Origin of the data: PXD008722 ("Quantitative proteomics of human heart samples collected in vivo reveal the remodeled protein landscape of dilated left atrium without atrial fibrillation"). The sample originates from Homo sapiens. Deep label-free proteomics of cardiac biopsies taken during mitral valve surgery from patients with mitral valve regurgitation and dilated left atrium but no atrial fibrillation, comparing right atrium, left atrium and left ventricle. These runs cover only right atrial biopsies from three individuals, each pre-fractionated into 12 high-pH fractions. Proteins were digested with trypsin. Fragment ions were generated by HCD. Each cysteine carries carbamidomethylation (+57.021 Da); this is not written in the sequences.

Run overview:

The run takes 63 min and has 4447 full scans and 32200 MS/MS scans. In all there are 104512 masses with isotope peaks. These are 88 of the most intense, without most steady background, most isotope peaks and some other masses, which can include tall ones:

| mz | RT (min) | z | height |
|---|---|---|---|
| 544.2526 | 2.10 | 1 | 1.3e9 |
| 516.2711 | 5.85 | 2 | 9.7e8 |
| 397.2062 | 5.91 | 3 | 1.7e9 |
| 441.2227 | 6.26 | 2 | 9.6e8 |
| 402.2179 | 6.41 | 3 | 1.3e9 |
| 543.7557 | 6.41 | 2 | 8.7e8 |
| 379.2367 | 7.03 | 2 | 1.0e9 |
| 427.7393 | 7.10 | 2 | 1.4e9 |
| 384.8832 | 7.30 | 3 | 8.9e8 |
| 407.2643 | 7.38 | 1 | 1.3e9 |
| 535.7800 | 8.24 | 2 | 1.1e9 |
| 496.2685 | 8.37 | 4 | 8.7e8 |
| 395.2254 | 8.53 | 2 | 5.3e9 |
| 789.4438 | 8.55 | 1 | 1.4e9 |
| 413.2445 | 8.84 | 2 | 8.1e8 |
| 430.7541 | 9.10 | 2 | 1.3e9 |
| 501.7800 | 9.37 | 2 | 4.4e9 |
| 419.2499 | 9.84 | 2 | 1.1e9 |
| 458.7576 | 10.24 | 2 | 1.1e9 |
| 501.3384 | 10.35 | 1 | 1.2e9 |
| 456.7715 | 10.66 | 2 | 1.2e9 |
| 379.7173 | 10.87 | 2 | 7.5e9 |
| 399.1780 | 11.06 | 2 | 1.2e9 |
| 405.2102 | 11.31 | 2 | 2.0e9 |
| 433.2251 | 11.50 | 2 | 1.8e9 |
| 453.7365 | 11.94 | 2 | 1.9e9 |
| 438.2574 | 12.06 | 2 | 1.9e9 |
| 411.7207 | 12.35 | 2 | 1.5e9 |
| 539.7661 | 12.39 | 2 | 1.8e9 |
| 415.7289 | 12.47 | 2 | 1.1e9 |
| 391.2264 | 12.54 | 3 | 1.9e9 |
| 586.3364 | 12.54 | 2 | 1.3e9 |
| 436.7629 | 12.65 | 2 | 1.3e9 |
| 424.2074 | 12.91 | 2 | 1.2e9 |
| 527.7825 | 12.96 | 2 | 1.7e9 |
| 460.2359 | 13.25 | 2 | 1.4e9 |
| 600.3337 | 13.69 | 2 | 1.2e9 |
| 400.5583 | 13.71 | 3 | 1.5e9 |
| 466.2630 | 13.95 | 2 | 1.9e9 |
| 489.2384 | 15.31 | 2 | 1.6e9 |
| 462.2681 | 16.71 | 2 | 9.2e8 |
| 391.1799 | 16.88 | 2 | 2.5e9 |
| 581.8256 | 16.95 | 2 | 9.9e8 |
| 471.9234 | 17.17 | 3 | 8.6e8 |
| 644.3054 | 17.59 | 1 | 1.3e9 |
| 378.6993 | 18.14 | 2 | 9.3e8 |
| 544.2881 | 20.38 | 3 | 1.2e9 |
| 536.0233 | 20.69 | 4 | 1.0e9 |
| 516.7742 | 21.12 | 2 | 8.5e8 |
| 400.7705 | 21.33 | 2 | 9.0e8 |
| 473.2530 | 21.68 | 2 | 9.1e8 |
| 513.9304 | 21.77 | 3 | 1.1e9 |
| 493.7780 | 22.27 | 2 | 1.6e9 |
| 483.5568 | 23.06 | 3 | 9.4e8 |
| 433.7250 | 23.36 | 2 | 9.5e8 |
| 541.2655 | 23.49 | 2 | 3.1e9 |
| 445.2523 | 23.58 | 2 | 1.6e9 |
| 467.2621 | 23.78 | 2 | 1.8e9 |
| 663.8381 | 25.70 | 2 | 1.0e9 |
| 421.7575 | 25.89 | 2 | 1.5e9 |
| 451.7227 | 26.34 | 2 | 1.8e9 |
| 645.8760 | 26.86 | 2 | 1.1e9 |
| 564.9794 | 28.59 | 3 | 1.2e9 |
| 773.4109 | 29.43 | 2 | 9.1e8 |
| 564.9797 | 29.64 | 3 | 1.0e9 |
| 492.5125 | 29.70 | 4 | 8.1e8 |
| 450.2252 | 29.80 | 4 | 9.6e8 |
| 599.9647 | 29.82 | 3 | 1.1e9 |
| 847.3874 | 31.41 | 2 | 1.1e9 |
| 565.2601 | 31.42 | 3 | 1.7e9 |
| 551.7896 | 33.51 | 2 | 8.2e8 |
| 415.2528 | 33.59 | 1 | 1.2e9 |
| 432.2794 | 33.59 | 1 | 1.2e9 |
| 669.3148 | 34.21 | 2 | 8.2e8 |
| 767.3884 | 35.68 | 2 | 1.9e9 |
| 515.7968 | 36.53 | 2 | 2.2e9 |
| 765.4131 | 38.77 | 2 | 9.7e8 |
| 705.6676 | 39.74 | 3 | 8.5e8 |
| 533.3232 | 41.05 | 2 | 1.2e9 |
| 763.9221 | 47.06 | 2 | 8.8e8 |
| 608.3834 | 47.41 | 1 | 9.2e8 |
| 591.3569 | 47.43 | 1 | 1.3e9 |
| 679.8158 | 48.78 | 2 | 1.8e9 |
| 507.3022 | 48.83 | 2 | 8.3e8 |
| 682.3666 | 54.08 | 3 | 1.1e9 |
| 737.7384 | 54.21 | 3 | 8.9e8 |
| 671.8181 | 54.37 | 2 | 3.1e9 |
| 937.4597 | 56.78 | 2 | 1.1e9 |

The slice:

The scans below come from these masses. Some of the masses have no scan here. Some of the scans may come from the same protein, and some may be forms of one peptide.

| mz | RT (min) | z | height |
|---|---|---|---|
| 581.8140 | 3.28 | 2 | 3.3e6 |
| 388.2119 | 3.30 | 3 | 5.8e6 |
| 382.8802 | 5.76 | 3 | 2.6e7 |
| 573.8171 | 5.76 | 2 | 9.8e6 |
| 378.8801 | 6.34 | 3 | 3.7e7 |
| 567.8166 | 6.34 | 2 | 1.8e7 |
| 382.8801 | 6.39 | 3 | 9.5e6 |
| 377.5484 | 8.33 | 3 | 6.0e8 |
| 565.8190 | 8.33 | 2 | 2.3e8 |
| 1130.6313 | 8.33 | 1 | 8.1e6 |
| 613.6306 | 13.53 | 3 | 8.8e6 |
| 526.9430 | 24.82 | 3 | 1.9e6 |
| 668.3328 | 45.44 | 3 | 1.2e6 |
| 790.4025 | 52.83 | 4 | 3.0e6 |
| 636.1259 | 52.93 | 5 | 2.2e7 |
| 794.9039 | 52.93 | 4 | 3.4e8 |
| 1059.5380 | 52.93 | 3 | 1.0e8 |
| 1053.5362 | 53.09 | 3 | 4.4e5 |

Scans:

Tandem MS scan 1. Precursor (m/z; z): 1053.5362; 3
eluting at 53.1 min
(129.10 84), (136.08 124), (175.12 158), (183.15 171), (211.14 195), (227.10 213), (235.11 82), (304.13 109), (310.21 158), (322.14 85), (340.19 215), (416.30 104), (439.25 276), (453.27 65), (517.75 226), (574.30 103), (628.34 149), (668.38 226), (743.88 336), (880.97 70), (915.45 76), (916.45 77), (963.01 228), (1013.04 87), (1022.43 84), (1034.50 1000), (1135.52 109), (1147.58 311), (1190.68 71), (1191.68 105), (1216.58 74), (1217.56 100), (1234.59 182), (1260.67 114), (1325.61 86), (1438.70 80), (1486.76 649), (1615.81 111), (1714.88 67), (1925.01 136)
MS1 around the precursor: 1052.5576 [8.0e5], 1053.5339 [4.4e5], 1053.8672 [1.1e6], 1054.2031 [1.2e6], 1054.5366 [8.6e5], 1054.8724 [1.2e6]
Top candidate: YASICQQNGIVPIVEPEILPD[-18.0106]GDHDLKR (confidence 45%); or YASICQQNGIVPIVEPEILPDGD[-18.0106]HDLKR (confidence 45%)
The site of the modification is ambiguous.
Protein: Fructose-bisphosphate aldolase A (ALDOA, P04075) (or a close relative)
What each peak is, taking the likeliest candidate: 136.08 [imm. Y], 175.12 [y1], 183.15 [int PI-CO], 211.14 [int PI], 227.10 [int EP], 235.11 [b2], 304.13 [b3-H2O], 310.21 [int IVP], 322.14 [b3], 340.19 [int PEI], 416.30 [y3], 439.25 [int PIVE], 453.27 [int PEIL], 517.75 [y9++], 574.30 [y10++], 668.38 [y5], 743.88 [y13++], 963.01 [y17++], 1022.43 [b9], 1034.50 [y9], 1135.52 [b10], 1147.58 [y10], 1216.58 [b11-H2O], 1217.56 [b11-NH3], 1234.59 [b11], 1260.67 [y11], 1486.76 [y13], 1615.81 [y14], 1714.88 [y15], 1925.01 [y17]

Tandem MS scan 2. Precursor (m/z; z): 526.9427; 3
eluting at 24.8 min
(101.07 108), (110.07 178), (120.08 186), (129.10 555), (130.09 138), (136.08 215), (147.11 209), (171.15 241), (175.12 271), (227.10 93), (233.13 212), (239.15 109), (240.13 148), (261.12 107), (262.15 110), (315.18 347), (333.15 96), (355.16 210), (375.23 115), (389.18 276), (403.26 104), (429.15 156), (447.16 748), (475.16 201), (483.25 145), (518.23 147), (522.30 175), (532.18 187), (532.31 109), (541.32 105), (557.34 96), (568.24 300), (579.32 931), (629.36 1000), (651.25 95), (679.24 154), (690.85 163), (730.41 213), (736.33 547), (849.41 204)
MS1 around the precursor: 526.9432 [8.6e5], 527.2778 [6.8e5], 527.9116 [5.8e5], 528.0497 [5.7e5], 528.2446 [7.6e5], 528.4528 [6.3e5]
Top candidate: PYQYP[+15.9949]ALTPEQKK (confidence 45%)
Protein: Fructose-bisphosphate aldolase A (ALDOA, P04075), if the peptide is right
What each peak is: 101.07 [imm. Q], 129.10 [y1-H2O], 130.09 [y1-NH3], 136.08 [imm. Y], 147.11 [y1], 233.13 [a2], 261.12 [b2], 315.18 [y5++], 355.16 [int PEQ], 389.18 [b3], 403.26 [y3], 483.25 [int PEQK], 532.31 [y4], 568.24 [int YQYP[+15.9949]], 629.36 [y5], 730.41 [y6], 736.33 [b6], 849.41 [b7]

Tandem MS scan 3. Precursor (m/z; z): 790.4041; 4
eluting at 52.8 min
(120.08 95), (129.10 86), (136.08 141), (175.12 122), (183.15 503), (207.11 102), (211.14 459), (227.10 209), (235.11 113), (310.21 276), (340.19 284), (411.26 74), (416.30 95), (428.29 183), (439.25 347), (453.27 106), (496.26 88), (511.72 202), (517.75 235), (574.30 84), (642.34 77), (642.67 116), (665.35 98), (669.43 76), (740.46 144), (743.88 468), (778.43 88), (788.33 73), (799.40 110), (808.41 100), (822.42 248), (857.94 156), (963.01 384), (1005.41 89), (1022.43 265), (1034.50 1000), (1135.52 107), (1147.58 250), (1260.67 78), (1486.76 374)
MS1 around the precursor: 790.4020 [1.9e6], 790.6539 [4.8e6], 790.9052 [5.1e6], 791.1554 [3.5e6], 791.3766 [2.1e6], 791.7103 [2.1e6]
Top candidate: YASICQQNGIVPIVEPEILPDGD[-18.0106]HDLKR (confidence 20%); or YASICQQNGIVPIVEPEILPDGDHD[-18.0106]LKR (confidence 20%)
The site of the modification is ambiguous.
Protein: Fructose-bisphosphate aldolase A (ALDOA, P04075) (or a close relative), if the peptide is right
What each peak is, taking the likeliest candidate: 136.08 [imm. Y], 175.12 [y1], 183.15 [int PI-CO], 207.11 [a2], 211.14 [int PI], 227.10 [int EP], 235.11 [b2], 310.21 [int IVP], 340.19 [int PEI], 416.30 [y3], 439.25 [int PIVE], 453.27 [int PEIL], 496.26 [y13+++], 517.75 [y9++], 574.30 [y10++], 642.34 [y17+++], 642.67 [y17+++ isotope], 665.35 [int PIVEPE], 743.88 [y13++], 799.40 [y14-H2O++], 808.41 [y14++], 822.42 [y7], 857.94 [y15++], 963.01 [y17++], 1005.41 [b9-NH3], 1022.43 [b9], 1034.50 [y9], 1135.52 [b10], 1147.58 [y10], 1260.67 [y11], 1486.76 [y13]

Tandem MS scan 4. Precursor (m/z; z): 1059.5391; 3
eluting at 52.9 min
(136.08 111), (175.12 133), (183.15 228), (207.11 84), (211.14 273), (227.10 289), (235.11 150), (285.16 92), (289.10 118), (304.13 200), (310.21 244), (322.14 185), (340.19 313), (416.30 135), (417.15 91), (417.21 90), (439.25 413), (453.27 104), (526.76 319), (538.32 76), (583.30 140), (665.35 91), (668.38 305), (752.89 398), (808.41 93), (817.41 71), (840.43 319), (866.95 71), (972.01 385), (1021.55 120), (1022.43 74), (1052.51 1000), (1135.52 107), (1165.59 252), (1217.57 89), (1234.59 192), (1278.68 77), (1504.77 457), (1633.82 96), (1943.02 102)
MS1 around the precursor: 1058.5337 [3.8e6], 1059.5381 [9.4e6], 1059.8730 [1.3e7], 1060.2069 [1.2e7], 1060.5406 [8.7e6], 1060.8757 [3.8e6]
Top candidate: YASICQQNGIVPIVEPEILPDGDHDLKR (confidence 99%)
Protein: Fructose-bisphosphate aldolase A (ALDOA, P04075) (or a close relative)
What each peak is: 136.08 [imm. Y], 175.12 [y1], 183.15 [int PI-CO], 207.11 [a2], 211.14 [int PI], 227.10 [int EP], 235.11 [b2], 285.16 [int NGI], 289.10 [int CQ], 304.13 [b3-H2O], 310.21 [int IVP], 322.14 [b3], 340.19 [int PEI], 416.30 [y3], 417.15 [int CQQ], 417.21 [b4-H2O], 439.25 [int PIVE], 453.27 [int PEIL], 526.76 [y9++], 583.30 [y10++], 665.35 [int PIVEPE], 668.38 [y5], 752.89 [y13++], 808.41 [y14-H2O++], 817.41 [y14++], 840.43 [y7], 866.95 [y15++], 972.01 [y17++], 1021.55 [y18++], 1022.43 [b9], 1052.51 [y9], 1135.52 [b10], 1165.59 [y10], 1217.57 [b11-NH3], 1234.59 [b11], 1278.68 [y11], 1504.77 [y13], 1633.82 [y14], 1943.02 [y17]

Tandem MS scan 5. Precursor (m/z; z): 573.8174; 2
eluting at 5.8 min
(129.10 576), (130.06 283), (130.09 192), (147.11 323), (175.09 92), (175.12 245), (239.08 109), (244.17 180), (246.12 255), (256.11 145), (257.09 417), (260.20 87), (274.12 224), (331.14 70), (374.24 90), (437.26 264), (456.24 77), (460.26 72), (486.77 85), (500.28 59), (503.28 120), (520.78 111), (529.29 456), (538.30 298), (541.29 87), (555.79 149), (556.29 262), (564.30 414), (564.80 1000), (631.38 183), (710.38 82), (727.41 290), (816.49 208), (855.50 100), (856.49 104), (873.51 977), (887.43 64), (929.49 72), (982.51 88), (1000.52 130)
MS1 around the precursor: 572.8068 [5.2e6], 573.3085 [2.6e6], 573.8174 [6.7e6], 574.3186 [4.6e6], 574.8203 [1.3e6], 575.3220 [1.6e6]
Top candidate: AW[+15.9949]GGKKENLK (confidence 90%)
Protein: Fructose-bisphosphate aldolase A (ALDOA, P04075)
What each peak is: 129.10 [y1-H2O], 130.09 [y1-NH3], 147.11 [y1], 246.12 [a2], 256.11 [b2-H2O], 260.20 [y2], 274.12 [b2], 331.14 [b3], 374.24 [y3], 437.26 [y8++], 500.28 [int KKEN], 503.28 [y4], 529.29 [y9-H2O++], 538.30 [y9++], 631.38 [y5], 816.49 [y7], 855.50 [y8-H2O], 856.49 [y8-NH3], 873.51 [y8], 887.43 [b8], 982.51 [b9-H2O], 1000.52 [b9]

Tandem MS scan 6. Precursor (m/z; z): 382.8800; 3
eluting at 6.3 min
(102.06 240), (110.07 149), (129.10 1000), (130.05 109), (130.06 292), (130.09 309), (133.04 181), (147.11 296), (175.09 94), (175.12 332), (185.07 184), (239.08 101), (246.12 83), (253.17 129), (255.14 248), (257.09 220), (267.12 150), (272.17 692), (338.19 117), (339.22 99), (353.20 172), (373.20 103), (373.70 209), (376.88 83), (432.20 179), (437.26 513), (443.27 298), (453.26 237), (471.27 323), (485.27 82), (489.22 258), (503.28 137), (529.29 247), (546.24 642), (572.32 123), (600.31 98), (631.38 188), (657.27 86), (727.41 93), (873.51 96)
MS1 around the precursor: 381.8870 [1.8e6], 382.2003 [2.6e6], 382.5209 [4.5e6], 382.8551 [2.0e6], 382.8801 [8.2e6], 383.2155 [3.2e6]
Top candidate: AW[+15.9949]GGKKENLK (confidence 40%)
Protein: Fructose-bisphosphate aldolase A (ALDOA, P04075), if the peptide is right
What each peak is: 102.06 [imm. E], 129.10 [y1-H2O], 130.09 [y1-NH3], 147.11 [y1], 246.12 [a2], 376.88 [prec-H2O+++], 437.26 [y8++], 485.27 [y4-H2O], 503.28 [y4], 529.29 [y9-H2O++], 631.38 [y5], 873.51 [y8]

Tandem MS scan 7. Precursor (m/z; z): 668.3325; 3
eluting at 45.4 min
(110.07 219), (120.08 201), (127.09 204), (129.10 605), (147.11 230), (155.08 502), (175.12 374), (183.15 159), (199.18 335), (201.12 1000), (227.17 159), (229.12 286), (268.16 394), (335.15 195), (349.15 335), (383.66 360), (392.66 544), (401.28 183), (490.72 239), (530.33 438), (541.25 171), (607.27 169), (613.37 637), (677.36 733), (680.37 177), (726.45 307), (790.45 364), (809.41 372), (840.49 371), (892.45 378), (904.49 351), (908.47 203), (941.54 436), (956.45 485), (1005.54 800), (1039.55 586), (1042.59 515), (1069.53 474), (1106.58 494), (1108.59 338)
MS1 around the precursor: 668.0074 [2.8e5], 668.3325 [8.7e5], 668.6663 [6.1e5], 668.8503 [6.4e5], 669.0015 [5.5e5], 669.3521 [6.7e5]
Top candidate: NN[+0.9840]KDSHSLTTNIM[+15.9949]EILR (confidence 65%); or N[+0.9840]NKDSHSLTTNIM[+15.9949]EILR (confidence 30%)
The site of the modification is ambiguous.
Protein: Fibrinogen alpha chain (FGA, P02671)
What each peak is, taking the likeliest candidate: 110.07 [imm. H], 175.12 [y1], 349.15 [b6++], 383.66 [b7-H2O++], 392.66 [b7++], 401.28 [y3], 490.72 [b9-H2O++], 530.33 [y4], 541.25 [b10-H2O++], 607.27 [b11++], 613.37 [y5-CH4SO], 677.36 [y5], 726.45 [y6-CH4SO], 790.45 [y6], 840.49 [y7-CH4SO], 904.49 [y7], 941.54 [y8-CH4SO], 1005.54 [y8], 1042.59 [y9-CH4SO], 1106.58 [y9]

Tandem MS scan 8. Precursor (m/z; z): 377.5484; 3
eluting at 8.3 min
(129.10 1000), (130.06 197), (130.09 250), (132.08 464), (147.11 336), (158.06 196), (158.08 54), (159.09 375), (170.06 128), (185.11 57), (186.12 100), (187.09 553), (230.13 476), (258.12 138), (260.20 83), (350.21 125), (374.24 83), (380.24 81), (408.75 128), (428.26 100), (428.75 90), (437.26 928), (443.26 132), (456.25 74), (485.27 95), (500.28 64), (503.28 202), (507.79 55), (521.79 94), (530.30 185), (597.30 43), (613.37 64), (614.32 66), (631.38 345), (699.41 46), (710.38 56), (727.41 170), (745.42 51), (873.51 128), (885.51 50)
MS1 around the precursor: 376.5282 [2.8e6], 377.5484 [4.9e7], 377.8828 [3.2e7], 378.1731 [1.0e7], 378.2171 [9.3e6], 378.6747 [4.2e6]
Against scan 5, the neutral mass is about 16.00 Da lighter. The peaks in common include that scan's y1, y2, y3, y4, y5, y8 and y8++. Moved by the same mass, divided by the ion's charge: that scan's b2 to 258.12, y9++ to 530.30.
Top candidate: AWGGKKENLK (confidence 99%)
Protein: Fructose-bisphosphate aldolase A (ALDOA, P04075)
What each peak is: 129.10 [y1-H2O], 130.09 [y1-NH3], 147.11 [y1], 159.09 [imm. W], 186.12 [int GK], 230.13 [a2], 258.12 [b2], 260.20 [y2], 374.24 [y3], 380.24 [y6++], 408.75 [y7++], 428.26 [y8-H2O++], 428.75 [y8-NH3++], 437.26 [y8++], 443.26 [int GKKE], 485.27 [y4-H2O], 500.28 [int KKEN], 503.28 [y4], 521.79 [y9-NH3++], 530.30 [y9++], 613.37 [y5-H2O], 631.38 [y5], 873.51 [y8]

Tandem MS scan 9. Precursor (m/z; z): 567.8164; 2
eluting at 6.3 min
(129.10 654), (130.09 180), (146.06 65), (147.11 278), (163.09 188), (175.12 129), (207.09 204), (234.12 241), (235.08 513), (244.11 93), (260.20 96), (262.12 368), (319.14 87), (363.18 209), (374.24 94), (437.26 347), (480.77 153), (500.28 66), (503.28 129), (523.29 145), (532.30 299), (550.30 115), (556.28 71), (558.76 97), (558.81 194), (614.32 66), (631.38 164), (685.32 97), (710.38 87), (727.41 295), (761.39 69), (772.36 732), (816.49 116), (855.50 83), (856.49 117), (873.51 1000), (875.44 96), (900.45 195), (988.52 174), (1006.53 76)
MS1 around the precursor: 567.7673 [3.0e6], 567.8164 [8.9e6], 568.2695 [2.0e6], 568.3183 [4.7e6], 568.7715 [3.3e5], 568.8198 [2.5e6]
Relative to scan 8, the neutral mass is about 3.99 Da heavier. Shared peaks include scan 8's y1, y2, y3, y4, y5, y8 and y8++. Shifted by that mass, divided by the ion's charge: scan 8's b2 to 262.12, y9++ to 532.30.
Top candidate: AW[+3.9949]GGKKENLK (confidence 90%)
Protein: Fructose-bisphosphate aldolase A (ALDOA, P04075)
What each peak is: 129.10 [y1-H2O], 130.09 [y1-NH3], 147.11 [y1], 234.12 [a2], 244.11 [b2-H2O], 260.20 [y2], 262.12 [b2], 319.14 [b3], 374.24 [y3], 437.26 [y8++], 500.28 [int KKEN], 503.28 [y4], 523.29 [y9-H2O++], 532.30 [y9++], 558.81 [prec-H2O++], 631.38 [y5], 761.39 [b7], 816.49 [y7], 855.50 [y8-H2O], 856.49 [y8-NH3], 873.51 [y8], 875.44 [b8], 988.52 [b9]

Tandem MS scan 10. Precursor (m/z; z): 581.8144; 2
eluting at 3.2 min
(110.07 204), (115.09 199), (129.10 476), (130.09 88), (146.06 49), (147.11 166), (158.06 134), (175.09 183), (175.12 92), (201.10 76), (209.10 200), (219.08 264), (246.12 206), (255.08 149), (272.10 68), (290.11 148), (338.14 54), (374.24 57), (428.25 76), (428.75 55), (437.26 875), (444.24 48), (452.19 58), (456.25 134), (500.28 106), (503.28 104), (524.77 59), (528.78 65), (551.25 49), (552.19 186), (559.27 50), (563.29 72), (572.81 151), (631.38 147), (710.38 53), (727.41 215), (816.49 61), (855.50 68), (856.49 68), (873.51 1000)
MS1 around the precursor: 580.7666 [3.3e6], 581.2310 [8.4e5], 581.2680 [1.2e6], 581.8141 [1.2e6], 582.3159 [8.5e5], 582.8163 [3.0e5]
Compared with scan 8, the neutral mass is about 31.99 Da heavier. Recurring here: that scan's y1, y3, y4, y5, y8 and y8++. Shifted by that mass: scan 8's b2 to 290.11.
Top candidate: AW[+31.9898]GGKKENLK (confidence 90%)
Protein: Fructose-bisphosphate aldolase A (ALDOA, P04075)
What each peak is: 129.10 [y1-H2O], 130.09 [y1-NH3], 147.11 [y1], 272.10 [b2-H2O], 290.11 [b2], 374.24 [y3], 428.25 [y8-H2O++], 428.75 [y8-NH3++], 437.26 [y8++], 500.28 [int KKEN], 503.28 [y4], 572.81 [prec-H2O++], 631.38 [y5], 816.49 [y7], 855.50 [y8-H2O], 856.49 [y8-NH3], 873.51 [y8]

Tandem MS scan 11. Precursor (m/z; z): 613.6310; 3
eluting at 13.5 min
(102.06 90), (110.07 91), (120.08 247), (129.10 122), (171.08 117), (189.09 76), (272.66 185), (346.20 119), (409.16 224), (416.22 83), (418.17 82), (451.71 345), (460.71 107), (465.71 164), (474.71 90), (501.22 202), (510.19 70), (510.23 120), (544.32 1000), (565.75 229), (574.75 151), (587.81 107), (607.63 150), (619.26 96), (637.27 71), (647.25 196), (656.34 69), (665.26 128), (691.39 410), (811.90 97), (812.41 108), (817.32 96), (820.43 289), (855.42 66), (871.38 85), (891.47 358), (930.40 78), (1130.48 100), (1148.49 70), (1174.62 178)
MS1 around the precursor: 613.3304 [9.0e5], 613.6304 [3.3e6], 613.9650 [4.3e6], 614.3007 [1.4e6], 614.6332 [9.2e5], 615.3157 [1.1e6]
Top candidate: ESSSHHP[+15.9949]GIAEFPSRGK (confidence 75%)
Protein: Fibrinogen alpha chain (FGA, P02671), if the peptide is right
What each peak is: 102.06 [a1], 110.07 [imm. H], 120.08 [imm. F], 129.10 [y1-H2O], 171.08 [int P[+15.9949]G], 189.09 [a2], 272.66 [y5++], 346.20 [y6++], 409.16 [b8-H2O++], 418.17 [b8++], 465.71 [b9-H2O++], 474.71 [b9++], 501.22 [b10-H2O++], 510.19 [b5-H2O], 510.23 [b10++], 544.32 [y5], 565.75 [b11-H2O++], 574.75 [b11++], 587.81 [y11++], 607.63 [prec-H2O+++], 637.27 [a6], 647.25 [b6-H2O], 656.34 [y12++], 665.26 [b6], 691.39 [y6], 811.90 [y15++], 812.41 [y15++ isotope], 817.32 [b8-H2O], 820.43 [y7], 855.42 [y16++], 891.47 [y8], 930.40 [b9-H2O], 1130.48 [b11-H2O], 1148.49 [b11], 1174.62 [y11]

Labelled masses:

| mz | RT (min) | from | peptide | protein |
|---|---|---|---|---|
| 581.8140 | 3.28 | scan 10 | AW[+31.9898]GGKKENLK | ALDOA |
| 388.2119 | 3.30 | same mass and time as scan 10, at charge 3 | AW[+31.9898]GGKKENLK | ALDOA |
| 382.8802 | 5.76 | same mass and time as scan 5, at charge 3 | AW[+15.9949]GGKKENLK | ALDOA |
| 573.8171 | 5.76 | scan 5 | AW[+15.9949]GGKKENLK | ALDOA |
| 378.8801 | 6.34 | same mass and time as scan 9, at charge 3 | AW[+3.9949]GGKKENLK | ALDOA |
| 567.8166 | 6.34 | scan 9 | AW[+3.9949]GGKKENLK | ALDOA |
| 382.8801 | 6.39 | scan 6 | AW[+15.9949]GGKKENLK (only a guess) | ALDOA, if the peptide is right |
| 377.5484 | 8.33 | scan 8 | AWGGKKENLK | ALDOA |
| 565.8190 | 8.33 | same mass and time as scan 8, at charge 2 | AWGGKKENLK | ALDOA |
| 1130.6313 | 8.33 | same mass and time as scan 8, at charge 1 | AWGGKKENLK | ALDOA |
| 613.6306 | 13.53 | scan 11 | ESSSHHP[+15.9949]GIAEFPSRGK (uncertain) | FGA, if the peptide is right |
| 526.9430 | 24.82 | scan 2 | PYQYP[+15.9949]ALTPEQKK (only a guess) | ALDOA, if the peptide is right |
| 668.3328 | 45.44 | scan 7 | NN[+0.9840]KDSHSLTTNIM[+15.9949]EILR (site uncertain) | FGA |
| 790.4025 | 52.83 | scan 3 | YASICQQNGIVPIVEPEILPDGD[-18.0106]HDLKR (only a guess) | ALDOA (or a close relative), if the peptide is right |
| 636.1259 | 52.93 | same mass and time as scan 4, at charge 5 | YASICQQNGIVPIVEPEILPDGDHDLKR | ALDOA (or a close relative) |
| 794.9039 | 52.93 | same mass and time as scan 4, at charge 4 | YASICQQNGIVPIVEPEILPDGDHDLKR | ALDOA (or a close relative) |
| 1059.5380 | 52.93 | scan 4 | YASICQQNGIVPIVEPEILPDGDHDLKR | ALDOA (or a close relative) |
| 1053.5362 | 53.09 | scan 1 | YASICQQNGIVPIVEPEILPD[-18.0106]GDHDLKR (site uncertain) | ALDOA (or a close relative) |

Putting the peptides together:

- Scans 1, 4, 5, 8, 9 and 10: 2 peptides of Fructose-bisphosphate aldolase A (ALDOA, P04075). These scans cover residues 174-201 and 313-322 of its 364 residues. 1 of the peptides could also come from a close relative. Scans 2, 3 and 6 may belong here too.